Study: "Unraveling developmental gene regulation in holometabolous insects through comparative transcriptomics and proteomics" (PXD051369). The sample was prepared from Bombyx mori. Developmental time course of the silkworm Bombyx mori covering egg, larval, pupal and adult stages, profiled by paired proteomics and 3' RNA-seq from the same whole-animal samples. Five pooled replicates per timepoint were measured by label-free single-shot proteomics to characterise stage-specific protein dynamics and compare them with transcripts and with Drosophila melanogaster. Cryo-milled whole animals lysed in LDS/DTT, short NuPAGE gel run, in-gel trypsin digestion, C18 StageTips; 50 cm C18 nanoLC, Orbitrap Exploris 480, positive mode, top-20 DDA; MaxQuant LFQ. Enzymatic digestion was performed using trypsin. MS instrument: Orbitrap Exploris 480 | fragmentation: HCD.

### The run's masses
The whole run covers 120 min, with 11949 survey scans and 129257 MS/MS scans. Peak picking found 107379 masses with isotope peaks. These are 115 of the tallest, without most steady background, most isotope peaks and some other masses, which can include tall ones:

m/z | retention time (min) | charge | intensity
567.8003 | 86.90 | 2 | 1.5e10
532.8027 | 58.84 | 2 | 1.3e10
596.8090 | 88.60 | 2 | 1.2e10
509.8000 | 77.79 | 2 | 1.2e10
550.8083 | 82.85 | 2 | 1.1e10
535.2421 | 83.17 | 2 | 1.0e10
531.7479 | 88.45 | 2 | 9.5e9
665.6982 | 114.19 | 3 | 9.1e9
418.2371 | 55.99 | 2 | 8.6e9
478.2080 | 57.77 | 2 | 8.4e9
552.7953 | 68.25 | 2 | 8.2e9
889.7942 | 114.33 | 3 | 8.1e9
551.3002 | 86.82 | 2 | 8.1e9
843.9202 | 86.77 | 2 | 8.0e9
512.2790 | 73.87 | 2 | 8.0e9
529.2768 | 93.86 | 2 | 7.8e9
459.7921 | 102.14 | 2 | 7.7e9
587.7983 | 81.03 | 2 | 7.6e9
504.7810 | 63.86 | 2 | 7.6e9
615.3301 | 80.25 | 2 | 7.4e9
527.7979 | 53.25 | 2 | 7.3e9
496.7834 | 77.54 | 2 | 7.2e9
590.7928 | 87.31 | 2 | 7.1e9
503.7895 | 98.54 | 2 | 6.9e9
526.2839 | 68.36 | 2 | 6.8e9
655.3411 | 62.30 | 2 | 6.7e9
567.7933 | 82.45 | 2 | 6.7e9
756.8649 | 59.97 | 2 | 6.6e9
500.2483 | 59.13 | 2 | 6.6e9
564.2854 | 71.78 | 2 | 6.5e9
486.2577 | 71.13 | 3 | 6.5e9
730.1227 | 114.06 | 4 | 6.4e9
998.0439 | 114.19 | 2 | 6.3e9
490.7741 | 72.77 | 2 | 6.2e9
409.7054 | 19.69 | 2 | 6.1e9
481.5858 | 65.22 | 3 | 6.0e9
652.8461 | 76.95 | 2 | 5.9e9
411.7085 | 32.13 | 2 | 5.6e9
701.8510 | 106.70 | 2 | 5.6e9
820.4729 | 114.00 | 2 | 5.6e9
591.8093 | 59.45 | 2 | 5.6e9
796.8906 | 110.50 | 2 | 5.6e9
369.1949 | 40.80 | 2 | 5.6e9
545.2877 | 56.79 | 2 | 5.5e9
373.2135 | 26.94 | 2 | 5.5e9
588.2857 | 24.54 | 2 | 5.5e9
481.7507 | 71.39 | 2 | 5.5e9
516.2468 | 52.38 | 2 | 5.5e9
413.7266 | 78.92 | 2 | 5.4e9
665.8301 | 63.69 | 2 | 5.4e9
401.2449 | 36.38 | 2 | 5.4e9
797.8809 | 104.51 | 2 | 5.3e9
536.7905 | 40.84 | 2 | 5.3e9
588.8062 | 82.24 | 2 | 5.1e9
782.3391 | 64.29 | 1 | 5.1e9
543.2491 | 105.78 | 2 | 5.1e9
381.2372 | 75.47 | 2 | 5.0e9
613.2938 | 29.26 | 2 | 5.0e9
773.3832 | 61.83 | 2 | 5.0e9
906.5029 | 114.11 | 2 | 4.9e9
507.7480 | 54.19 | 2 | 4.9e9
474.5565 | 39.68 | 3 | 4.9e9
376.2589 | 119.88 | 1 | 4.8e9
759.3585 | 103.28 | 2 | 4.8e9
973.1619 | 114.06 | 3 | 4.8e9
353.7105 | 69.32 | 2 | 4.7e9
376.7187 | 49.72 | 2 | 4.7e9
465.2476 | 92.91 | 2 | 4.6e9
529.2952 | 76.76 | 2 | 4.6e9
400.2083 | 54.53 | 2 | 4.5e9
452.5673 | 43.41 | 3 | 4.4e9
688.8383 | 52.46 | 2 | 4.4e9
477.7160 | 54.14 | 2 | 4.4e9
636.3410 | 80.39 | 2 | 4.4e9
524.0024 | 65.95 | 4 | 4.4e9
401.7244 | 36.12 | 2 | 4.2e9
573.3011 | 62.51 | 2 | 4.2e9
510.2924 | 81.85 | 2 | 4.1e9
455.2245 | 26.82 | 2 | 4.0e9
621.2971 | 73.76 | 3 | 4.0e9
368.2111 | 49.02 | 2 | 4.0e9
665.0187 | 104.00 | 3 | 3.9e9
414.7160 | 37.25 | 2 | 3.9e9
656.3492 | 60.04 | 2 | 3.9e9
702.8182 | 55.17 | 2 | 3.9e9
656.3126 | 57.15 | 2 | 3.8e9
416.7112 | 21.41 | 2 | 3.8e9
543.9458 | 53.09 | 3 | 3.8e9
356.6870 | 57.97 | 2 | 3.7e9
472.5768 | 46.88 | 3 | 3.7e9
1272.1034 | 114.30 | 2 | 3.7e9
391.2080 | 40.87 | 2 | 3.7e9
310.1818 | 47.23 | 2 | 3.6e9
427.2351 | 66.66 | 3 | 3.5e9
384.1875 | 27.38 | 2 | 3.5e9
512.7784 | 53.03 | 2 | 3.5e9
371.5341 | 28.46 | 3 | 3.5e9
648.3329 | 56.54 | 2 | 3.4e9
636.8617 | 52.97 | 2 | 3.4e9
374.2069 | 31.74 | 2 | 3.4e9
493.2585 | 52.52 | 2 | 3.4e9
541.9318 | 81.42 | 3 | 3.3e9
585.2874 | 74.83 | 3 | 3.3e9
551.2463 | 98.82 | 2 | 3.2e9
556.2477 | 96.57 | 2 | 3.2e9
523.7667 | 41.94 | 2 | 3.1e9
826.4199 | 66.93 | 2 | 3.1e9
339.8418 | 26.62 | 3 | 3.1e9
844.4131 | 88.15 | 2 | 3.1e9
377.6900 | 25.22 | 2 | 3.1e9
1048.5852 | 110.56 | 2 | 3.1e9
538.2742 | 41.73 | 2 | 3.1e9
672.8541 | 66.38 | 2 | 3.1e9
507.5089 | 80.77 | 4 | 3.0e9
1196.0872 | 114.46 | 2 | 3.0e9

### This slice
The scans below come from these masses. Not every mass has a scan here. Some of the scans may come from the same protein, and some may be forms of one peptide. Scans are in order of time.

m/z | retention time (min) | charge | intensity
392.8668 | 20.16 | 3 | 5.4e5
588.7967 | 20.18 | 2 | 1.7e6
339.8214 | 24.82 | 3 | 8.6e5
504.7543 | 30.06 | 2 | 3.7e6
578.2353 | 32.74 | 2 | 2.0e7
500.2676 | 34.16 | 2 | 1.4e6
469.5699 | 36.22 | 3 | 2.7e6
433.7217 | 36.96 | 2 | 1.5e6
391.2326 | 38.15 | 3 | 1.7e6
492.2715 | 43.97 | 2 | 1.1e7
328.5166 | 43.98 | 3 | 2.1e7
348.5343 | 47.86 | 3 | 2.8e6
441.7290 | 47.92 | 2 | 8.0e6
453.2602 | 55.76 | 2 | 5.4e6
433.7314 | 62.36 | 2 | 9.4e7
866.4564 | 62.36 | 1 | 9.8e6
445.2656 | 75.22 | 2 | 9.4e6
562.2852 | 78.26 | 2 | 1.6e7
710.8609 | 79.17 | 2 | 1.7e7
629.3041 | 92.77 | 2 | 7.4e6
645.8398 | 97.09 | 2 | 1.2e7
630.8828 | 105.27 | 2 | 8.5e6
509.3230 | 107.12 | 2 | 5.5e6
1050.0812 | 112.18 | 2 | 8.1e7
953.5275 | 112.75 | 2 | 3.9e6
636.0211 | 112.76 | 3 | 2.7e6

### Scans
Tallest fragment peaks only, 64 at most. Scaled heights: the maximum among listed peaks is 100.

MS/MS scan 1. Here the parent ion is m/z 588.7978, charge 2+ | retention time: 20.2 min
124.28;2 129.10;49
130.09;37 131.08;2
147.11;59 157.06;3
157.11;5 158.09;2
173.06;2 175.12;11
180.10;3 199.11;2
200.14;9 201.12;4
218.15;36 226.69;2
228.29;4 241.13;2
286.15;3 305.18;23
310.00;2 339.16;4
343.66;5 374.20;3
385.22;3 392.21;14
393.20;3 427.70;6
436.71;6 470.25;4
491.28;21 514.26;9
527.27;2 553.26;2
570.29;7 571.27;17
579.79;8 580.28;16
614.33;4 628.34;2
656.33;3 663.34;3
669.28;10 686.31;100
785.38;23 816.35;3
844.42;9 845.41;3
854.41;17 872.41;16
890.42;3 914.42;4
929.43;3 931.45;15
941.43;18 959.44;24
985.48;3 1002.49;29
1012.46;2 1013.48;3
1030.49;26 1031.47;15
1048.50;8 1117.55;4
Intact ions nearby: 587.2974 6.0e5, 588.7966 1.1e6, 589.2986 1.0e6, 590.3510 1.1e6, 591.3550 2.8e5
Matches:
#1 REVEGDVSSAK, probability 99%
From: T-complex protein 1 subunit theta (791084, A1YM11)
Peak annotations: y1 at 147.11; y2 at 218.15; y3 at 305.18; y4 at 392.21; y5 at 491.28; y7 at 663.34; b2 at 286.15; b3 at 385.22; b4 at 514.26; b6 at 686.31; b6++ at 343.66; b7 at 785.38; b7++ at 393.20; b8 at 872.41; b8++ at 436.71; b9 at 959.44; b10 at 1030.49; y1-H2O at 129.10; y1-NH3 at 130.09; y2-H2O at 200.14; y2-NH3 at 201.12; y4-H2O at 374.20; y10-H2O at 1002.49; b6-NH3 at 669.28; b8-H2O at 854.41; b8-H2O++ at 427.70; b9-H2O at 941.43; b10-H2O at 1012.46; a8 at 844.42; a9 at 931.45; precursor-H2O++ at 579.79; precursor-NH3++ at 580.28; GD internal at 173.06

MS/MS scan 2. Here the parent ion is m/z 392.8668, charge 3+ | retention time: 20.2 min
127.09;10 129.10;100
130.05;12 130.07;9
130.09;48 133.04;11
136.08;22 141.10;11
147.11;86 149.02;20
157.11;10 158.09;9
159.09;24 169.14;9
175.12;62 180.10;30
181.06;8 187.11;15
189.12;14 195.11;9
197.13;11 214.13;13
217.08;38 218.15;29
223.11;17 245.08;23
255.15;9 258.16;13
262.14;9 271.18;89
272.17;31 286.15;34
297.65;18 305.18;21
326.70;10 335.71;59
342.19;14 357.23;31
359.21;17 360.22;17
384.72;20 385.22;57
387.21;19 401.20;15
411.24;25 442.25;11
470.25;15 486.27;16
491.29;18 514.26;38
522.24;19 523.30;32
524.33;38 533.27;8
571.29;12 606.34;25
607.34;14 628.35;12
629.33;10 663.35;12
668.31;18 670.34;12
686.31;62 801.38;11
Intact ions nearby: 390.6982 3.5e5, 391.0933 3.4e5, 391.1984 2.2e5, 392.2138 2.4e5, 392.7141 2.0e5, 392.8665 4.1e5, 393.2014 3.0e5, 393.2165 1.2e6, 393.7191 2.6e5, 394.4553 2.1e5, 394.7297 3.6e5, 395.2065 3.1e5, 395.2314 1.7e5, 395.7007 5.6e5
The same neutral mass as scan 1, at another charge and at about the same time. Recurring here: scan 1's b2, b3, b4, b6, y1, y2, y3 and y5.
Matches:
#1 REVEGDVSSAK, probability 99%
From: T-complex protein 1 subunit theta (791084, A1YM11)
Peak annotations: y1 at 147.11; y2 at 218.15; y3 at 305.18; y5 at 491.29; b2 at 286.15; b3 at 385.22; b4 at 514.26; b5 at 571.29; b6 at 686.31; y1-H2O at 129.10; y1-NH3 at 130.09; b6-H2O at 668.31; a2 at 258.16; a3 at 357.23

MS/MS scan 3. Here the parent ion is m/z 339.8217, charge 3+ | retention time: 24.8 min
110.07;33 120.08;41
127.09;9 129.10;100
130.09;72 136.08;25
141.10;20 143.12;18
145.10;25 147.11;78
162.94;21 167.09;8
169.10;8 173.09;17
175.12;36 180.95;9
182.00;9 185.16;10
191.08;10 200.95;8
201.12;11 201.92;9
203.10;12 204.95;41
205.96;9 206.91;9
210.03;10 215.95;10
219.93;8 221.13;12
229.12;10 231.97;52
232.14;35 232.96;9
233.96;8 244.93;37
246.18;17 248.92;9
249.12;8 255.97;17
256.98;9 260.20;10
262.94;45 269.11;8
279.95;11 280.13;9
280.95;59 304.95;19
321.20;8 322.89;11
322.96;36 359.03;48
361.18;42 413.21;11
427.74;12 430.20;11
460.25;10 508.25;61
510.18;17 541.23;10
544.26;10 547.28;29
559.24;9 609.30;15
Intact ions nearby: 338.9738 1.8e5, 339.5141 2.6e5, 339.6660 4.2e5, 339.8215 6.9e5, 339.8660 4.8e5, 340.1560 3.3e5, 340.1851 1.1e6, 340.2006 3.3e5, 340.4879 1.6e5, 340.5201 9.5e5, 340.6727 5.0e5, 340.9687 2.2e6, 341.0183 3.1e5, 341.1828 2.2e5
Matches:
#1 VENMMHEK, probability 50%
From: Lon protease homolog, mitochondrial (A0A8R2C5H8), if the peptide is right
Peak annotations: y1 at 147.11; y3 at 413.21; y4 at 544.26; b2 at 229.12; y1-H2O at 129.10; y1-NH3 at 130.09; a2 at 201.12; imm. H at 110.07

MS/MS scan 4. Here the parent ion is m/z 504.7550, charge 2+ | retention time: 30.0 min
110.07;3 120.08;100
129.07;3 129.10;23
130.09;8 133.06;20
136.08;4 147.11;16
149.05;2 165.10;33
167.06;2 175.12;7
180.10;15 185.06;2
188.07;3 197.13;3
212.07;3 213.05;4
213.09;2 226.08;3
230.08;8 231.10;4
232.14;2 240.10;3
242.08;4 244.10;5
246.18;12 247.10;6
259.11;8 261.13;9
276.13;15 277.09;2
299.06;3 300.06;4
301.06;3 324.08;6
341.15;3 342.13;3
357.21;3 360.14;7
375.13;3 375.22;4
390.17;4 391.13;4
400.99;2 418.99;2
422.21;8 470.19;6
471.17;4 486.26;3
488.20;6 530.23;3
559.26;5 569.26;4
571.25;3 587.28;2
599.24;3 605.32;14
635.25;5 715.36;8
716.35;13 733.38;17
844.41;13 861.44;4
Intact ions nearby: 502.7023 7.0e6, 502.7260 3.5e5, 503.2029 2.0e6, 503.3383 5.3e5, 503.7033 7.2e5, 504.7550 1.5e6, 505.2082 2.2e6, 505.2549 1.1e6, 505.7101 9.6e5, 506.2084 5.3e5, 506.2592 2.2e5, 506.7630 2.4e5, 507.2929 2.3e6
Matches:
#1 FQQTEEVK, probability 99%
From: Lon protease homolog, mitochondrial (A0A8R2C5H8)
Peak annotations: y1 at 147.11; y2 at 246.18; y3 at 375.22; y5 at 605.32; y6 at 733.38; y7 at 861.44; b2 at 276.13; y1-H2O at 129.10; y1-NH3 at 130.09; y3-H2O at 357.21; y4-H2O at 486.26; y6-H2O at 715.36; y6-NH3 at 716.35; y7-NH3 at 844.41; y7-H2O++ at 422.21; b2-NH3 at 259.11; TE-H2O internal at 213.09; TE internal at 231.10; TEE-H2O internal at 342.13; TEE internal at 360.14; QTEE internal at 488.20; imm. F at 120.08

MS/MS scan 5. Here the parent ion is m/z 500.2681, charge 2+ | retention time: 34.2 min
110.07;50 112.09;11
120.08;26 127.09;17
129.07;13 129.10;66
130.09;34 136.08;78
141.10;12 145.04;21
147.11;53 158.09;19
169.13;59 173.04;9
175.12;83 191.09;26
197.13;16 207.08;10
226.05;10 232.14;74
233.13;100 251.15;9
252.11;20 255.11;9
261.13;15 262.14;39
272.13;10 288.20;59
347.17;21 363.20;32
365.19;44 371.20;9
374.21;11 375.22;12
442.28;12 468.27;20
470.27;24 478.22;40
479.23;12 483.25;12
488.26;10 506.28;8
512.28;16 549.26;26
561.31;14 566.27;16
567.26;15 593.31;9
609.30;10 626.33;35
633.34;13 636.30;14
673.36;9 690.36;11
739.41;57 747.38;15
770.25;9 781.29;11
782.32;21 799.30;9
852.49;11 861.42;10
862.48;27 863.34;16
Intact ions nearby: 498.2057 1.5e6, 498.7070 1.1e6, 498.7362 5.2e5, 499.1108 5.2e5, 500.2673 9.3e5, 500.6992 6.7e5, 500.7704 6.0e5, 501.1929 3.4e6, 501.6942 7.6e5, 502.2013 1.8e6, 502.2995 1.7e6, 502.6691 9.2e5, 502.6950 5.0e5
Matches:
#1 M[Oxidation]IINHIDK, probability 99%
From: T-complex protein 1 subunit theta (791084, A1YM11)
Peak annotations: y1 at 147.11; y2 at 262.14; y3 at 375.22; y4 at 512.28; y5 at 626.33; y6 at 739.41; y7 at 852.49; b2 at 261.13; b3 at 374.21; y1-H2O at 129.10; y1-NH3 at 130.09; y5-NH3 at 609.30; b2-CH4SO at 197.13; b5-CH4SO at 561.31; a2 at 233.13; precursor-CH4SO++ at 468.27; INH internal at 365.19; imm. H at 110.07

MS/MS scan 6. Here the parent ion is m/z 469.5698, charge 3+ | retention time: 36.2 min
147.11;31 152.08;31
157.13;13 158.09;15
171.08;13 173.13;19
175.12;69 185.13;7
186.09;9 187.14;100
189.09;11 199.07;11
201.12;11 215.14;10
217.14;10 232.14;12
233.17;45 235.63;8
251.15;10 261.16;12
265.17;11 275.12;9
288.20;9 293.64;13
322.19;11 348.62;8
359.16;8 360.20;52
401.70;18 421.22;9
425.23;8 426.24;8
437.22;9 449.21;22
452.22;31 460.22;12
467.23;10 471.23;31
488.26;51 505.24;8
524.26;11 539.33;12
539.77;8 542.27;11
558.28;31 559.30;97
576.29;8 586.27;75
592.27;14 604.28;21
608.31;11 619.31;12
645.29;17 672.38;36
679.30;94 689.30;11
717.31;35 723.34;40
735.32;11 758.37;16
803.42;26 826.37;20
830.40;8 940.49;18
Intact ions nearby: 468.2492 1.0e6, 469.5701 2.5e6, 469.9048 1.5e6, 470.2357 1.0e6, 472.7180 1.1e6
Matches:
#1 ESLHHMLAQGQR, probability 99%
From: Lon protease homolog, mitochondrial (A0A8R2C5H8)
Peak annotations: y1 at 175.12; y3 at 360.20; y4 at 488.26; y5 at 559.30; y6 at 672.38; y7 at 803.42; y8 at 940.49; b4 at 467.23; b5 at 604.28; b6 at 735.32; b8++ at 460.22; b9++ at 524.26; y1-NH3 at 158.09; y4-NH3 at 471.23; y5-NH3 at 542.27; b2-H2O at 199.07; b4-H2O at 449.21; b5-H2O at 586.27; b5-H2O++ at 293.64; b6-H2O at 717.31; b6-H2O++ at 359.16; b7-H2O at 830.40; a2 at 189.09; a5 at 576.29; LA-CO internal at 157.13; SL-CO internal at 173.13; LA internal at 185.13; QG internal at 186.09; SL internal at 201.12; LH internal at 251.15; HH internal at 275.12

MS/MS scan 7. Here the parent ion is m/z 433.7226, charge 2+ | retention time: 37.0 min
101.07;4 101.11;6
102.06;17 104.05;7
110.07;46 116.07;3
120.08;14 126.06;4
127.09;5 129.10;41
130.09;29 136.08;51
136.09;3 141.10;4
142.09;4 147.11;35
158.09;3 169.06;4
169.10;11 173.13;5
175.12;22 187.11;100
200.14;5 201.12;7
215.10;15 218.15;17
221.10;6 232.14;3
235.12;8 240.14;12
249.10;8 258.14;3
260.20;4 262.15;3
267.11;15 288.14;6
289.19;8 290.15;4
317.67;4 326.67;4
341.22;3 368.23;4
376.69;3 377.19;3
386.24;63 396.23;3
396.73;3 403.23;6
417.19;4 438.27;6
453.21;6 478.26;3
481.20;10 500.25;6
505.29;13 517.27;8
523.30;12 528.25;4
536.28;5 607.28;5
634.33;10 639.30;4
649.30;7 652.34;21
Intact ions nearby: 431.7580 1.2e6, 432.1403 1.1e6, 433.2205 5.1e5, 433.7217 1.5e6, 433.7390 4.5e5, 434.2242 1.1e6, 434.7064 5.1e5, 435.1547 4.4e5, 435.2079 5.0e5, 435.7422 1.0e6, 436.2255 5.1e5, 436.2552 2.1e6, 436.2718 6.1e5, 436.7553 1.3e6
Matches:
#1 DVEHPAAK, probability 99%
From: T-complex protein 1 subunit theta (791084, A1YM11)
Peak annotations: y1 at 147.11; y2 at 218.15; y3 at 289.19; y4 at 386.24; y5 at 523.30; y5++ at 262.15; y6 at 652.34; y6++ at 326.67; b2 at 215.10; b4 at 481.20; b6 at 649.30; y1-H2O at 129.10; y1-NH3 at 130.09; y2-H2O at 200.14; y2-NH3 at 201.12; y4-H2O at 368.23; y6-H2O at 634.33; y6-H2O++ at 317.67; a2 at 187.11; a4 at 453.21; PA-CO internal at 141.10; PA internal at 169.10; HP internal at 235.12; PAA internal at 240.14; EH-H2O internal at 249.10; EH internal at 267.11; HPAA internal at 377.19; imm. K at 101.11; imm. E at 102.06; imm. H at 110.07

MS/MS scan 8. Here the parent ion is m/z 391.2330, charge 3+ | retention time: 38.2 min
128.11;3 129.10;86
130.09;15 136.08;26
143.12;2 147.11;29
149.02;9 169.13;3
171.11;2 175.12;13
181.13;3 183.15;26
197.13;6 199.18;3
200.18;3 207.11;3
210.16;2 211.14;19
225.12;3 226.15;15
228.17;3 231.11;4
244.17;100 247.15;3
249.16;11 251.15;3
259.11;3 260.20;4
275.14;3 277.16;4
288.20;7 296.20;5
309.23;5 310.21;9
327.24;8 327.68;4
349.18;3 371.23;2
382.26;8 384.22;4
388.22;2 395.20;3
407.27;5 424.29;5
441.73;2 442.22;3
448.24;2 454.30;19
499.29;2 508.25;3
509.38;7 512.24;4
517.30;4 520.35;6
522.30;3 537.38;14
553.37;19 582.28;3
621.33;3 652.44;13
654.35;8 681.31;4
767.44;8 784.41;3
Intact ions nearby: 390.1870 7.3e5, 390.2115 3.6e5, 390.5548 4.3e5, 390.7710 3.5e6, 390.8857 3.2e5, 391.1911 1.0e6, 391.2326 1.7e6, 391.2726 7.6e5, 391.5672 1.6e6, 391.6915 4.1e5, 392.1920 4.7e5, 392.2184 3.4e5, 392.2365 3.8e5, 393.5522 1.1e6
Matches:
#1 KYILHEQLK, probability 99%
From: Lon protease homolog, mitochondrial (A0A8R2C5H8)
Peak annotations: y1 at 147.11; y2 at 260.20; y4 at 517.30; y5 at 654.35; y5++ at 327.68; y6 at 767.44; y6++ at 384.22; y8++ at 522.30; y1-H2O at 129.10; y1-NH3 at 130.09; y3-NH3 at 371.23; y4-H2O at 499.29; b2-NH3 at 275.14; b3-NH3 at 388.22; b7-NH3++ at 448.24; imm. Y at 136.08
Probably mixed in: KVVPIPK, charge 2, m/z 390.77; its peaks: b2 at 228.17; y2 at 244.17; b3 at 327.24; b4 at 424.29; y4 at 454.30; b5 at 537.38; y5 at 553.37; y6 at 652.44

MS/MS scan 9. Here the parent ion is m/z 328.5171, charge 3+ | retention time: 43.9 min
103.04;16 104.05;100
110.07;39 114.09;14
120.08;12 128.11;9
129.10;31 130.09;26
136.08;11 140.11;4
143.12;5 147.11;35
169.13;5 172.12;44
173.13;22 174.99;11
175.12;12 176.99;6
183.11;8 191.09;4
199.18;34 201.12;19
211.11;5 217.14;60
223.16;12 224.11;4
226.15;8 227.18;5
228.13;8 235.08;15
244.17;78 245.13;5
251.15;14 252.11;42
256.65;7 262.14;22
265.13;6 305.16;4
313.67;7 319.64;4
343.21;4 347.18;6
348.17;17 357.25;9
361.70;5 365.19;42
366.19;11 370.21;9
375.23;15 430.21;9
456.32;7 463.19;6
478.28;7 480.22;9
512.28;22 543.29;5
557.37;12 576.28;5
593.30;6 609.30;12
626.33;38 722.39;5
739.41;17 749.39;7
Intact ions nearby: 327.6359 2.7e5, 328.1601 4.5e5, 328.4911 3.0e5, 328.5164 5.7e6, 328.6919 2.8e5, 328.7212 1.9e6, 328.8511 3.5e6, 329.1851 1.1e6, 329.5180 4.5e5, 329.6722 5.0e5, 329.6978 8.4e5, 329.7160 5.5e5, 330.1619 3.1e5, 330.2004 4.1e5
Against scan 5, this peptide measures about 15.99 Da lighter. Recurring here: scan 5's y1, y2, y3, y4, y5 and y6. Moved by the same mass: that scan's b2 to 245.13.
Matches:
#1 MIINHIDK, probability 99%
From: T-complex protein 1 subunit theta (791084, A1YM11)
Peak annotations: y1 at 147.11; y2 at 262.14; y3 at 375.23; y4 at 512.28; y4++ at 256.65; y5 at 626.33; y5++ at 313.67; y6 at 739.41; y6++ at 370.21; b2 at 245.13; y1-H2O at 129.10; y1-NH3 at 130.09; y5-NH3 at 609.30; y5-NH3++ at 305.16; y6-NH3 at 722.39; a2 at 217.14; II-CO internal at 199.18; HI-CO internal at 223.16; NH-CO internal at 224.11; II internal at 227.18; IN internal at 228.13; HI internal at 251.15; NH internal at 252.11; INH internal at 365.19; IINH internal at 478.28; NHID internal at 480.22; imm. M at 104.05; imm. H at 110.07

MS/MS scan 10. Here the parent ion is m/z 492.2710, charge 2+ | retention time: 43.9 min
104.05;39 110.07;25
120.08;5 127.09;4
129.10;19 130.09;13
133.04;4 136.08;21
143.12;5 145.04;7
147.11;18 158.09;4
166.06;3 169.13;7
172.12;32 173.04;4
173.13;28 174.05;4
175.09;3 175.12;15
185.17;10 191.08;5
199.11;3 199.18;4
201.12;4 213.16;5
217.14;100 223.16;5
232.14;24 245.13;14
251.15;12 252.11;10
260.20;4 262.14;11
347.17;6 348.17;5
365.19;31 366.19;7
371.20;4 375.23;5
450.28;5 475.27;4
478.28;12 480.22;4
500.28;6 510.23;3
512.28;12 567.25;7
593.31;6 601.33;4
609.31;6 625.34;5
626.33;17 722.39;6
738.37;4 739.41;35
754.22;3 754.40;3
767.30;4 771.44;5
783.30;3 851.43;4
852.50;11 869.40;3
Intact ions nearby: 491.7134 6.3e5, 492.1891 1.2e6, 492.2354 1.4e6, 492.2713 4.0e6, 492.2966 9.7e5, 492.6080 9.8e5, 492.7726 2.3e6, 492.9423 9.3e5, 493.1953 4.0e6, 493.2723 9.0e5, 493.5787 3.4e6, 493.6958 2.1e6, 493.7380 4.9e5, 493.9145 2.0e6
The same neutral mass as scan 9, at another charge and at about the same time. The peaks in common include that scan's b2, y1, y2, y3, y4, y5 and y6.
Matches:
#1 MIINHIDK, probability 99%
From: T-complex protein 1 subunit theta (791084, A1YM11)
Peak annotations: y1 at 147.11; y2 at 262.14; y3 at 375.23; y4 at 512.28; y5 at 626.33; y6 at 739.41; y7 at 852.50; b2 at 245.13; y1-H2O at 129.10; y1-NH3 at 130.09; a2 at 217.14; HI-CO internal at 223.16; HI internal at 251.15; NH internal at 252.11; INH internal at 365.19; IINH internal at 478.28; NHID internal at 480.22; imm. M at 104.05; imm. H at 110.07

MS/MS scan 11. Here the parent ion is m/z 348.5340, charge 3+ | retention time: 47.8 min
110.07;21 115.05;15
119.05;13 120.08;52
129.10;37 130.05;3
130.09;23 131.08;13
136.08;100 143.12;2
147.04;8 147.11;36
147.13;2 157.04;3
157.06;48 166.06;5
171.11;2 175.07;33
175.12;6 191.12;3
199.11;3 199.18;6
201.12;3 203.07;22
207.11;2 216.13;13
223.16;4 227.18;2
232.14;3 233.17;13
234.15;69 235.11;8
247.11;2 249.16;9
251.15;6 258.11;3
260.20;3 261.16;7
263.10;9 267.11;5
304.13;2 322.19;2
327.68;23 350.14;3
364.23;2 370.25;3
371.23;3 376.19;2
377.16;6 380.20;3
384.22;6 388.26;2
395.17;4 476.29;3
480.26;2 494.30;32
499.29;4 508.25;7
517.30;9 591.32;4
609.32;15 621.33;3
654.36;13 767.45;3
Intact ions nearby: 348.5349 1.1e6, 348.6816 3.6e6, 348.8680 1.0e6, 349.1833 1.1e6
Against scan 8, this peptide measures about 128.10 Da lighter. Recurring here: that scan's y1, y2, y4, y5, y5++, y6 and y6++.
Matches:
#1 YILHEQLK, probability 99%
From: Lon protease homolog, mitochondrial (A0A8R2C5H8)
Peak annotations: y1 at 147.11; y2 at 260.20; y3 at 388.26; y4 at 517.30; y5 at 654.36; y5++ at 327.68; y6 at 767.45; y6++ at 384.22; y1-H2O at 129.10; y1-NH3 at 130.09; y3-NH3 at 371.23; y4-H2O at 499.29; a2 at 249.16; ILH internal at 364.23; HEQ-H2O internal at 377.16; LHE internal at 380.20; HEQ internal at 395.17; LHEQ internal at 508.25; imm. H at 110.07; imm. Y at 136.08

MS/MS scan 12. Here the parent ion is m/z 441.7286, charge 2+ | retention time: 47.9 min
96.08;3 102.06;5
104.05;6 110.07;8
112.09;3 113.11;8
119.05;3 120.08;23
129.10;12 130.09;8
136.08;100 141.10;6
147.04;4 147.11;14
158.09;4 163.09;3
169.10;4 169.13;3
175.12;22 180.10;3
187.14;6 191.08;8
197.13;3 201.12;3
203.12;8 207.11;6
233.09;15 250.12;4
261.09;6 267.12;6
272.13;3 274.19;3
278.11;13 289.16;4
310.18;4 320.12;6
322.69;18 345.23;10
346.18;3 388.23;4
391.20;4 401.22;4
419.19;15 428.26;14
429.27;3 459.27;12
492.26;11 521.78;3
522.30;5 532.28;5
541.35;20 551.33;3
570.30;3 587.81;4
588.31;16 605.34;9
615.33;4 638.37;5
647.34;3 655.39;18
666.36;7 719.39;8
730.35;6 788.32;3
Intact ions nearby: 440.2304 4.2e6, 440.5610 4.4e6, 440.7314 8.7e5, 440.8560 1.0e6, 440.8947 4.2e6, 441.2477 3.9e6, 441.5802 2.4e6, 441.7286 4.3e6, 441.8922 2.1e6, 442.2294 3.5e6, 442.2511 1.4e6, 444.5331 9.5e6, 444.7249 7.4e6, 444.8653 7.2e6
Matches:
#1 YNIM[Oxidation]AVR, probability 99%
From: T-complex protein 1 subunit theta (791084, A1YM11)
Peak annotations: y1 at 175.12; y2 at 274.19; y3 at 345.23; y4 at 492.26; y5 at 605.34; y6 at 719.39; b2 at 278.11; b3 at 391.20; y1-NH3 at 158.09; y4-CH4SO at 428.26; y5-CH4SO at 541.35; y6-CH4SO at 655.39; b2-NH3 at 261.09; a2 at 250.12; imm. M at 104.05; imm. R-NH3 at 112.09; imm. Y at 136.08

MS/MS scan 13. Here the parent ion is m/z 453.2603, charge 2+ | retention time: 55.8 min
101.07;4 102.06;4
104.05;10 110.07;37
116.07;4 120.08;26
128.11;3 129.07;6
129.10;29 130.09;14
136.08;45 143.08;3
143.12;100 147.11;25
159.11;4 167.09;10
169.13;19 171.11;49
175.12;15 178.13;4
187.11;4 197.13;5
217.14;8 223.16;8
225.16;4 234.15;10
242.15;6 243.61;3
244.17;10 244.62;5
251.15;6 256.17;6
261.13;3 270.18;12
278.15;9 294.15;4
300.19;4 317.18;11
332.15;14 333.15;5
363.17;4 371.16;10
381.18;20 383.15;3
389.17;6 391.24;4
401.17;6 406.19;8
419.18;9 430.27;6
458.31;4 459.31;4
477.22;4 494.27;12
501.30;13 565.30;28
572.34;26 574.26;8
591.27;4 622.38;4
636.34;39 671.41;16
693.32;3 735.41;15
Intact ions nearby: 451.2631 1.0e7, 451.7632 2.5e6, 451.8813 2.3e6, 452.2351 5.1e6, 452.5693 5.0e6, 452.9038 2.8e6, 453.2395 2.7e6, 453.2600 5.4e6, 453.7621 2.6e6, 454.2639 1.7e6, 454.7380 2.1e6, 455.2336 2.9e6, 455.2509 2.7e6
Matches:
#1 GIVAAIM[Oxidation]SK, probability 99%
From: T-complex protein 1 subunit theta (791084, A1YM11)
Peak annotations: y1 at 147.11; y2 at 234.15; y3 at 381.18; y4 at 494.27; y5 at 565.30; y6 at 636.34; y7 at 735.41; b2 at 171.11; b3 at 270.18; y1-H2O at 129.10; y1-NH3 at 130.09; y3-CH4SO at 317.18; y3-H2O at 363.17; y4-CH4SO at 430.27; y5-CH4SO at 501.30; y6-CH4SO at 572.34; y7-CH4SO at 671.41; a2 at 143.12; AA internal at 143.08; VAA internal at 242.15; AAI internal at 256.17; IM[Oxidation] internal at 261.13; imm. M at 104.05

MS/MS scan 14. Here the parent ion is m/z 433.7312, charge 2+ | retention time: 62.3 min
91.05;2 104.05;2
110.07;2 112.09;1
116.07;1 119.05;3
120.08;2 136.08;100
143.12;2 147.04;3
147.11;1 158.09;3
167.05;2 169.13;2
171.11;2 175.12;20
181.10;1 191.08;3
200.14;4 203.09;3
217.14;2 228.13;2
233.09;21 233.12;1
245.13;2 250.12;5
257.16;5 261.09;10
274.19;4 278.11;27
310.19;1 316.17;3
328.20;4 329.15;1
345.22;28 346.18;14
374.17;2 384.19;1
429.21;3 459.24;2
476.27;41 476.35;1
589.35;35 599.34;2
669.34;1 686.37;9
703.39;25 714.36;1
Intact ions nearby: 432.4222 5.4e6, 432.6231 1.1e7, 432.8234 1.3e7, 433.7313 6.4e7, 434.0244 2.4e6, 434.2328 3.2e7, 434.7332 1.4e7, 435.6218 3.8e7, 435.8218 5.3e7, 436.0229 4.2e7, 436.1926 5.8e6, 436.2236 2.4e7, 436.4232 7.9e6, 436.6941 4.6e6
Compared with scan 12, this peptide measures about 15.99 Da lighter. Shared peaks include that scan's b2, y1, y2 and y3. Shifted by that mass: scan 12's y4 to 476.27, y5 to 589.35, y6 to 703.39.
Matches:
#1 YNIMAVR, probability 99%
From: T-complex protein 1 subunit theta (791084, A1YM11)
Peak annotations: y1 at 175.12; y2 at 274.19; y3 at 345.22; y4 at 476.27; y5 at 589.35; y6 at 703.39; b2 at 278.11; y1-NH3 at 158.09; y2-NH3 at 257.16; y3-NH3 at 328.20; y4-NH3 at 459.24; y6-NH3 at 686.37; b2-NH3 at 261.09; b3-NH3 at 374.17; a2 at 250.12; AV-CO internal at 143.12; AV internal at 171.11; NI-CO internal at 200.14; MA internal at 203.09; IM-CO internal at 217.14; NI internal at 228.13; IM internal at 245.13; IMA internal at 316.17; imm. M at 104.05; imm. R-NH3 at 112.09; imm. Y at 136.08

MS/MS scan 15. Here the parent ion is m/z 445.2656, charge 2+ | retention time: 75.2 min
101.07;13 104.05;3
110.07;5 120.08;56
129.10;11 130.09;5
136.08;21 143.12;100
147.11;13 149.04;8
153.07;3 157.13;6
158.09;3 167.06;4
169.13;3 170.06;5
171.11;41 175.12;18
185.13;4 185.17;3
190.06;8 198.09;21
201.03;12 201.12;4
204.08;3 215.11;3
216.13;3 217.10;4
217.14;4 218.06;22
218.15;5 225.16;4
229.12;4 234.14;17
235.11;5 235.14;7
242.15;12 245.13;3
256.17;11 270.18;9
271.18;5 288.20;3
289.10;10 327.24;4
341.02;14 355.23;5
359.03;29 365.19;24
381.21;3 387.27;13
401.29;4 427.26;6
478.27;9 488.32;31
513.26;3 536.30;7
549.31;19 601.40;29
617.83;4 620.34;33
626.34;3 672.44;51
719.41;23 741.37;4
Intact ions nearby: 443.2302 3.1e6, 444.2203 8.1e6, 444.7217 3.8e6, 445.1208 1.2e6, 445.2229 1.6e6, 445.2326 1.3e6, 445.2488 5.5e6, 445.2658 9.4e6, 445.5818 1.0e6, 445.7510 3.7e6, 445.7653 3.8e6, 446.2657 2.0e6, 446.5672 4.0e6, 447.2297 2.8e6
Against scan 13, the neutral mass is about 15.99 Da lighter. Recurring here: scan 13's b2, b3, y1 and y2. Moved by the same mass: that scan's y3 to 365.19, y4 to 478.27, y5 to 549.31, y6 to 620.34, y7 to 719.41.
Matches:
#1 GIVAAIMSK, probability 90%
From: T-complex protein 1 subunit theta (791084, A1YM11)
Peak annotations: y1 at 147.11; y2 at 234.14; y3 at 365.19; y4 at 478.27; y5 at 549.31; y6 at 620.34; y7 at 719.41; b2 at 171.11; b3 at 270.18; y1-H2O at 129.10; y1-NH3 at 130.09; y2-H2O at 216.13; a2 at 143.12; VAA internal at 242.15; AAI internal at 256.17; IVAA internal at 355.23; imm. M at 104.05
Probably mixed in: GC[Carbamidomethyl]ALSLLR, charge 2, m/z 445.25; its peaks: y1 at 175.12; b2 at 218.06; y2 at 288.20; b3 at 289.10; y3 at 401.29; y4 at 488.32; y5 at 601.40; y6 at 672.44

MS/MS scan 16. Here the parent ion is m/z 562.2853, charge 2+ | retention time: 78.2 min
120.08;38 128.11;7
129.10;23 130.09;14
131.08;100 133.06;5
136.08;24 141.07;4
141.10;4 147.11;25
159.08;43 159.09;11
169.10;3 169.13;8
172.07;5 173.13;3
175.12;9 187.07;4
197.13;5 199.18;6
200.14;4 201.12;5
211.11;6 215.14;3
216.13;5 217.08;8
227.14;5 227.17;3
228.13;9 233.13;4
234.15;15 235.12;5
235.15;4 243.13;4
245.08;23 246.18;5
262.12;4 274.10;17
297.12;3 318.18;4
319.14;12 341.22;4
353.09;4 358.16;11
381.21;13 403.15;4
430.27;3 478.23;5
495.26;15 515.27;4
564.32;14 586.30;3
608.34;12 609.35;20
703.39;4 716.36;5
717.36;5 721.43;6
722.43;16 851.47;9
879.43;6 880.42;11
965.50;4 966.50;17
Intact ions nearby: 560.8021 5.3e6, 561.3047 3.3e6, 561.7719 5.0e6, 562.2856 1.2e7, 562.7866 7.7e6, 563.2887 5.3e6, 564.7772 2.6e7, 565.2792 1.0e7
Matches:
#1 SADELLNFSK, probability 99%
From: T-complex protein 1 subunit theta (791084, A1YM11)
Peak annotations: y1 at 147.11; y2 at 234.15; y3 at 381.21; y4 at 495.26; y5 at 608.34; y6 at 721.43; y8 at 965.50; b2 at 159.08; b3 at 274.10; b4 at 403.15; y1-H2O at 129.10; y1-NH3 at 130.09; y2-H2O at 216.13; y4-NH3 at 478.23; b2-H2O at 141.07; a2 at 131.08; AD internal at 187.07; LL-CO internal at 199.18; LN-CO internal at 200.14; EL-CO internal at 215.14; DE-CO internal at 217.08; LL internal at 227.17; LN internal at 228.13; EL internal at 243.13; DE internal at 245.08; NF internal at 262.12; LLN internal at 341.22; DEL internal at 358.16; imm. F at 120.08

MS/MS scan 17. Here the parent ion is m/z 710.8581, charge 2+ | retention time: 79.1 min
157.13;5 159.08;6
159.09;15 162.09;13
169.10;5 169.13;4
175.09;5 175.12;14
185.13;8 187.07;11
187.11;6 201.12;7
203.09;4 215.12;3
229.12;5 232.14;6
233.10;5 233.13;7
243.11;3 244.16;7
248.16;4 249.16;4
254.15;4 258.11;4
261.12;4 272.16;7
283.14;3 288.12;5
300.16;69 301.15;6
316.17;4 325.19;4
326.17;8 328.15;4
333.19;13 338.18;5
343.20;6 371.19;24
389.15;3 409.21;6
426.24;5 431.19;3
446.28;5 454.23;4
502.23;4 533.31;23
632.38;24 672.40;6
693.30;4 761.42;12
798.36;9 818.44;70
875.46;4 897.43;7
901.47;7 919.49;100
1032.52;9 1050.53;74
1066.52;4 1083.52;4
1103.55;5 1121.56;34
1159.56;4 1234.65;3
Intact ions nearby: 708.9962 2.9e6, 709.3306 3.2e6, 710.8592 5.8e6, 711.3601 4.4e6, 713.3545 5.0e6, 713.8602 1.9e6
Matches:
#1 ADLAMTGEVSLTGR, probability 99%
From: Lon protease homolog, mitochondrial (A0A8R2C5H8)
Peak annotations: y1 at 175.12; y2 at 232.14; y3 at 333.19; y4 at 446.28; y5 at 533.31; y6 at 632.38; y7 at 761.42; y8 at 818.44; y9 at 919.49; y10 at 1050.53; y11 at 1121.56; y12 at 1234.65; b2 at 187.07; b3 at 300.16; b4 at 371.19; b5 at 502.23; y2-NH3 at 215.12; y9-H2O at 901.47; y10-H2O at 1032.52; y11-H2O at 1103.55; a2 at 159.08; a3 at 272.16; a4 at 343.20; LA-CO internal at 157.13; AM-CO internal at 175.09; LA internal at 185.13; SL internal at 201.12; AM internal at 203.09; DL internal at 229.12; MT internal at 233.10; TGE internal at 288.12; LAM internal at 316.17; DLAM internal at 431.19

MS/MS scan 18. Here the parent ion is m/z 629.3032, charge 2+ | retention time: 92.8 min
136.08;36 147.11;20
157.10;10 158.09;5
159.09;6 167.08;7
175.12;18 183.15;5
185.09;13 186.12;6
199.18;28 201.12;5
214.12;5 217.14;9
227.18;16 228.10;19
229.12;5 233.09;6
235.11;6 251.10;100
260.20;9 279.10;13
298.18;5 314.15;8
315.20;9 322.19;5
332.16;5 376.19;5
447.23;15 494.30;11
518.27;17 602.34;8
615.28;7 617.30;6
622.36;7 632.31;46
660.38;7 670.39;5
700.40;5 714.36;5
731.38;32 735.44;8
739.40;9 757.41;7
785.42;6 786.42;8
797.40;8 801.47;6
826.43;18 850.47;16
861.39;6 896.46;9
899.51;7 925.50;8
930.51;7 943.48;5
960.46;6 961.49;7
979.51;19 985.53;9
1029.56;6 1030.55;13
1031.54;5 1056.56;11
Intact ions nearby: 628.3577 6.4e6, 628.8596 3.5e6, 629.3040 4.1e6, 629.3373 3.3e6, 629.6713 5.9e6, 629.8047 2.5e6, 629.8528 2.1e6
Matches:
#1 DYEDLQSFIK, probability 99%
From: Lon protease homolog, mitochondrial (A0A8R2C5H8)
Peak annotations: y1 at 147.11; y2 at 260.20; y4 at 494.30; y5 at 622.36; y6 at 735.44; y7 at 850.47; y8 at 979.51; b2 at 279.10; y8-H2O at 961.49; a2 at 251.10; imm. Y at 136.08
Probably mixed in: GDITKLEIDAVVNAANSR, charge 3, m/z 629.33; its peaks: y1 at 175.12; y3 at 376.19; y4 at 447.23; y5 at 518.27; y6 at 632.31; y7 at 731.38; b7 at 757.41; b9 at 985.53; b10 at 1056.56

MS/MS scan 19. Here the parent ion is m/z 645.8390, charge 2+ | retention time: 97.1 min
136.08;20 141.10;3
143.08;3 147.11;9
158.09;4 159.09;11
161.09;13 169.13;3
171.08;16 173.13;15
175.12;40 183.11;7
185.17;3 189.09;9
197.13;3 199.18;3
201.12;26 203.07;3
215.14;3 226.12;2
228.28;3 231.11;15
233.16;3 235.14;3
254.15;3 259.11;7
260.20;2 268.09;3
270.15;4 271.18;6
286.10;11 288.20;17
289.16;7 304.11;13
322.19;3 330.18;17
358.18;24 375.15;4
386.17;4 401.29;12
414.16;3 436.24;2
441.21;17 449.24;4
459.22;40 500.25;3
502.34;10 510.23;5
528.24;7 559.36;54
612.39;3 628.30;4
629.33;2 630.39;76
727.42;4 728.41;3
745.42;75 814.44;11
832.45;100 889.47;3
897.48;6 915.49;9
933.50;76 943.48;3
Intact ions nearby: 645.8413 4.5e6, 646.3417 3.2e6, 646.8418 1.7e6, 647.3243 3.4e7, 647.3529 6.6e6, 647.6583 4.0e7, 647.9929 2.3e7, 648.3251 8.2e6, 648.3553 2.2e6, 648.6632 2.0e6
Matches:
#1 [Gln->pyro-Glu]-QFVTSDAGTIIR, probability 99%
From: T-complex protein 1 subunit theta (791084, A1YM11)
Peak annotations: y1 at 175.12; y2 at 288.20; y3 at 401.29; y4 at 502.34; y5 at 559.36; y6 at 630.39; y7 at 745.42; y8 at 832.45; y9 at 933.50; b2 at 259.11; b3 at 358.18; b4 at 459.22; y1-NH3 at 158.09; y2-NH3 at 271.18; y6-H2O at 612.39; y8-H2O at 814.44; y9-H2O at 915.49; b4-H2O at 441.21; b5-H2O at 528.24; a2 at 231.11; a3 at 330.18; TS-CO internal at 161.09; TS-H2O internal at 171.08; VT-CO internal at 173.13; VT-H2O internal at 183.11; TS internal at 189.09; TI-H2O internal at 197.13; VT internal at 201.12; SD internal at 203.07; TI internal at 215.14; TSD-H2O internal at 286.10; TSD internal at 304.11; TSDA internal at 375.15

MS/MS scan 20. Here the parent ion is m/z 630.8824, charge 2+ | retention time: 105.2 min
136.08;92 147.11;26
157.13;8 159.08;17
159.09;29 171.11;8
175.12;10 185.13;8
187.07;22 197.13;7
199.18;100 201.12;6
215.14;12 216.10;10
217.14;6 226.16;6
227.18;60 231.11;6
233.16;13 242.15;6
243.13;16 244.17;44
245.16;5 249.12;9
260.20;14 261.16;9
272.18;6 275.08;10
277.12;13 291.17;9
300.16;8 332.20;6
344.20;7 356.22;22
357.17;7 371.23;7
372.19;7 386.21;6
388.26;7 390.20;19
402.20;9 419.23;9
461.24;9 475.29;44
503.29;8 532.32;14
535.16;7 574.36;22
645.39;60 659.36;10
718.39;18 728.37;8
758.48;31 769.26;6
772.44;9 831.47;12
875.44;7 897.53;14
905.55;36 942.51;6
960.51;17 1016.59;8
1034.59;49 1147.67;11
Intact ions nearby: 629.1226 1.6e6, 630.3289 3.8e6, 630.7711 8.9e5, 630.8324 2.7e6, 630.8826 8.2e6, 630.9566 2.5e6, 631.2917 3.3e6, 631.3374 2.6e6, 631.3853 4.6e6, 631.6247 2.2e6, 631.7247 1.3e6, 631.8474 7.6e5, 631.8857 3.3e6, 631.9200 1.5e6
Matches:
#1 ILEFIAVSQLK, probability 99%
From: Lon protease homolog, mitochondrial (A0A8R2C5H8)
Peak annotations: y1 at 147.11; y2 at 260.20; y3 at 388.26; y4 at 475.29; y5 at 574.36; y6 at 645.39; y7 at 758.48; y8 at 905.55; y9 at 1034.59; y10 at 1147.67; b2 at 227.18; b3 at 356.22; b4 at 503.29; y3-NH3 at 371.23; y9-H2O at 1016.59; a2 at 199.18; IA-CO internal at 157.13; AV internal at 171.11; IA internal at 185.13; LE-CO internal at 215.14; SQ internal at 216.10; FI-CO internal at 233.16; QL internal at 242.15; LE internal at 243.13; EF-CO internal at 249.12; FI internal at 261.16; EF internal at 277.12; FIA internal at 332.20; LEF-H2O internal at 372.19; LEF internal at 390.20; EFIA internal at 461.24

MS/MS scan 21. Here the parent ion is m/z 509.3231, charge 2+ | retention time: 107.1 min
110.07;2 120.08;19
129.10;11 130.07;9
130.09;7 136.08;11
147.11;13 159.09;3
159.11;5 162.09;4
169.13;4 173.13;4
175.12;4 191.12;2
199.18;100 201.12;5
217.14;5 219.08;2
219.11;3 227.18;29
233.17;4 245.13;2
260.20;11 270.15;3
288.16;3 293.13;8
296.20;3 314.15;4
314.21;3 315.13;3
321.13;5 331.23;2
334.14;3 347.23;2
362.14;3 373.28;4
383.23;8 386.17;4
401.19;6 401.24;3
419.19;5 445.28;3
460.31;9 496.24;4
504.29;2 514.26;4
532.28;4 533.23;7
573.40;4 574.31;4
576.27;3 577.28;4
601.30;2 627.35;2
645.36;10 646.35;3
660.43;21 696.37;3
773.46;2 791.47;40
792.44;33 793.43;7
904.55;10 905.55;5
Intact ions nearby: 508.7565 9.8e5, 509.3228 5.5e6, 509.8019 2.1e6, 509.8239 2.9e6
Matches:
#1 LLMSLSLLK, probability 99%
From: Lon protease homolog, mitochondrial (A0A8R2C5H8)
Peak annotations: y1 at 147.11; y2 at 260.20; y3 at 373.28; y4 at 460.31; y5 at 573.40; y6 at 660.43; y7 at 791.47; y8 at 904.55; b2 at 227.18; b6 at 645.36; y1-H2O at 129.10; y1-NH3 at 130.09; y7-H2O at 773.46; b6-H2O at 627.35; a2 at 199.18; SL-CO internal at 173.13; SL internal at 201.12; LM-CO internal at 217.14; MS internal at 219.08; LM internal at 245.13; SLS-H2O internal at 270.15; SLS internal at 288.16; LSL-H2O internal at 296.20; LSL internal at 314.21; SLSL internal at 401.24; MSLS internal at 419.19

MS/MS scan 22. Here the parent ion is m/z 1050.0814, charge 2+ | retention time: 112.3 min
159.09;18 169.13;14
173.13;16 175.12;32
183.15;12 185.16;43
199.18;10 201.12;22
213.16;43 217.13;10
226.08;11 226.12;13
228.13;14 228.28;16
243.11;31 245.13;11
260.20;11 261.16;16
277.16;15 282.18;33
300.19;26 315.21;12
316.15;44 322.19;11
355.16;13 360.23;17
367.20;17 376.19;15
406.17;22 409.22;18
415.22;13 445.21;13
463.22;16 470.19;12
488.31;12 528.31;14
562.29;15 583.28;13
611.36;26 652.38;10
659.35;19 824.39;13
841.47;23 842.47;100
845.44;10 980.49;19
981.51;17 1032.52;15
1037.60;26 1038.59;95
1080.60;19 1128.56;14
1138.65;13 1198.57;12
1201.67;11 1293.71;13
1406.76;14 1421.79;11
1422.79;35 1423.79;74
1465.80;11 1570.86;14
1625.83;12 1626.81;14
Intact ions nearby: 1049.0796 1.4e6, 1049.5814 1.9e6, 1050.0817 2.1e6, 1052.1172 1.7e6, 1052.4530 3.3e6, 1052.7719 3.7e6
Matches:
#1 VLFIC[Carbamidomethyl]TANVVEQIPEPLR as its M+1 isotope, probability 75%
From: Lon protease homolog, mitochondrial (A0A8R2C5H8), if the peptide is right
Peak annotations: y1 at 175.12; y5 at 611.36; y9 at 1080.60; y11 at 1293.71; y13 at 1465.80; y14 at 1625.83; b2 at 213.16; b3 at 360.23; a2 at 185.16

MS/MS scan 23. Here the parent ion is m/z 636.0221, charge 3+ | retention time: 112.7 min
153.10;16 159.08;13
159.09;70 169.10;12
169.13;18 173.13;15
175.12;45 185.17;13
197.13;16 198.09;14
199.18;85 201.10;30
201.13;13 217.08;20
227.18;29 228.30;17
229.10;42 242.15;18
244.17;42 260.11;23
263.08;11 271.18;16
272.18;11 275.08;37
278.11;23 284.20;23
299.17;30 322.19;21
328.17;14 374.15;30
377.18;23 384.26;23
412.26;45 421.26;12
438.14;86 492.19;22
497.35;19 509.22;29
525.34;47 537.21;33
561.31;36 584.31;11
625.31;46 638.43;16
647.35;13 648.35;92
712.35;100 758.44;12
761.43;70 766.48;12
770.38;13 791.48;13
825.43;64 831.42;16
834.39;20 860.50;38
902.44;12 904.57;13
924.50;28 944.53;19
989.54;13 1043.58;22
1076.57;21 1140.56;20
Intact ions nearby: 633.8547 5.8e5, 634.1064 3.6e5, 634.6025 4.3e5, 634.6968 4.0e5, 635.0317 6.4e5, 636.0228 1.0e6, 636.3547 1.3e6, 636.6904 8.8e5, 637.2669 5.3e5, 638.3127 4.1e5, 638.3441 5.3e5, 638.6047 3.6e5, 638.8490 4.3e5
Matches:
#1 ILGAGLLQSEVLSGM[Oxidation]VFR, probability 99%
From: T-complex protein 1 subunit theta (791084, A1YM11)
Peak annotations: y1 at 175.12; y2 at 322.19; y3 at 421.26; y5 at 625.31; y6 at 712.35; y7 at 825.43; y8 at 924.50; b2 at 227.18; b3 at 284.20; b5 at 412.26; b6 at 525.34; b7 at 638.43; b8 at 766.48; y5-CH4SO at 561.31; y6-CH4SO at 648.35; y7-CH4SO at 761.43; y8-CH4SO at 860.50; y9-CH4SO at 989.54; a2 at 199.18; a5 at 384.26; a6 at 497.35; LGA internal at 242.15; LGAG internal at 299.17

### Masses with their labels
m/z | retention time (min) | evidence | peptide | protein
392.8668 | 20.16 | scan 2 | REVEGDVSSAK | T-complex protein 1 subunit theta (A1YM11)
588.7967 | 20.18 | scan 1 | REVEGDVSSAK | T-complex protein 1 subunit theta (A1YM11)
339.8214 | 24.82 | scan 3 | VENMMHEK (only a guess) | Lon protease homolog, mitochondrial (A0A8R2C5H8), if the peptide is right
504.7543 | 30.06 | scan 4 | FQQTEEVK | Lon protease homolog, mitochondrial (A0A8R2C5H8)
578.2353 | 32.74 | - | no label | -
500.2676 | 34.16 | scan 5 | M[Oxidation]IINHIDK | T-complex protein 1 subunit theta (A1YM11)
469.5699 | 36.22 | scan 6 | ESLHHMLAQGQR | Lon protease homolog, mitochondrial (A0A8R2C5H8)
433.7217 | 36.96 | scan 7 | DVEHPAAK | T-complex protein 1 subunit theta (A1YM11)
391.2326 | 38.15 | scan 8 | KYILHEQLK | Lon protease homolog, mitochondrial (A0A8R2C5H8)
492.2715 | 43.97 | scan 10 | MIINHIDK | T-complex protein 1 subunit theta (A1YM11)
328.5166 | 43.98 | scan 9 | MIINHIDK | T-complex protein 1 subunit theta (A1YM11)
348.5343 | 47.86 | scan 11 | YILHEQLK | Lon protease homolog, mitochondrial (A0A8R2C5H8)
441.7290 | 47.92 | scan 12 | YNIM[Oxidation]AVR | T-complex protein 1 subunit theta (A1YM11)
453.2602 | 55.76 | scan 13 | GIVAAIM[Oxidation]SK | T-complex protein 1 subunit theta (A1YM11)
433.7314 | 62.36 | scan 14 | YNIMAVR | T-complex protein 1 subunit theta (A1YM11)
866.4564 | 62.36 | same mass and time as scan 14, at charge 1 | YNIMAVR | T-complex protein 1 subunit theta (A1YM11)
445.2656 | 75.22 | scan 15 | GIVAAIMSK | T-complex protein 1 subunit theta (A1YM11)
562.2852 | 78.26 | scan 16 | SADELLNFSK | T-complex protein 1 subunit theta (A1YM11)
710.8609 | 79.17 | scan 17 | ADLAMTGEVSLTGR | Lon protease homolog, mitochondrial (A0A8R2C5H8)
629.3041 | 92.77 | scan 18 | DYEDLQSFIK | Lon protease homolog, mitochondrial (A0A8R2C5H8)
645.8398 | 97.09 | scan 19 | [Gln->pyro-Glu]-QFVTSDAGTIIR | T-complex protein 1 subunit theta (A1YM11)
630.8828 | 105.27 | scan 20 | ILEFIAVSQLK | Lon protease homolog, mitochondrial (A0A8R2C5H8)
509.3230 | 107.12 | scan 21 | LLMSLSLLK | Lon protease homolog, mitochondrial (A0A8R2C5H8)
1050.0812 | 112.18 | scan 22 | VLFIC[Carbamidomethyl]TANVVEQIPEPLR as its M+1 isotope (uncertain) | Lon protease homolog, mitochondrial (A0A8R2C5H8), if the peptide is right
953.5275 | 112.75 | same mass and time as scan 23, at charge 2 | ILGAGLLQSEVLSGM[Oxidation]VFR | T-complex protein 1 subunit theta (A1YM11)
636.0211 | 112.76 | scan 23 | ILGAGLLQSEVLSGM[Oxidation]VFR | T-complex protein 1 subunit theta (A1YM11)

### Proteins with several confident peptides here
- Scans 1, 2, 5, 7, 9, 10, 12, 13, 14, 15, 16, 19 and 23: 8 peptides of T-complex protein 1 subunit theta (791084, A1YM11). These scans cover residues 55-74, 77-84, 163-171, 207-235, 261-270 and 308-314 of its 545 residues.
- Scans 4, 6, 8, 11, 17, 18, 20 and 21: 8 peptides of Lon protease homolog, mitochondrial (A0A8R2C5H8). These scans cover residues 280-287, 309-320, 356-364, 390-398, 498-508, 870-883 and 914-923 of its 958 residues. Scans 3 and 22 may belong here too.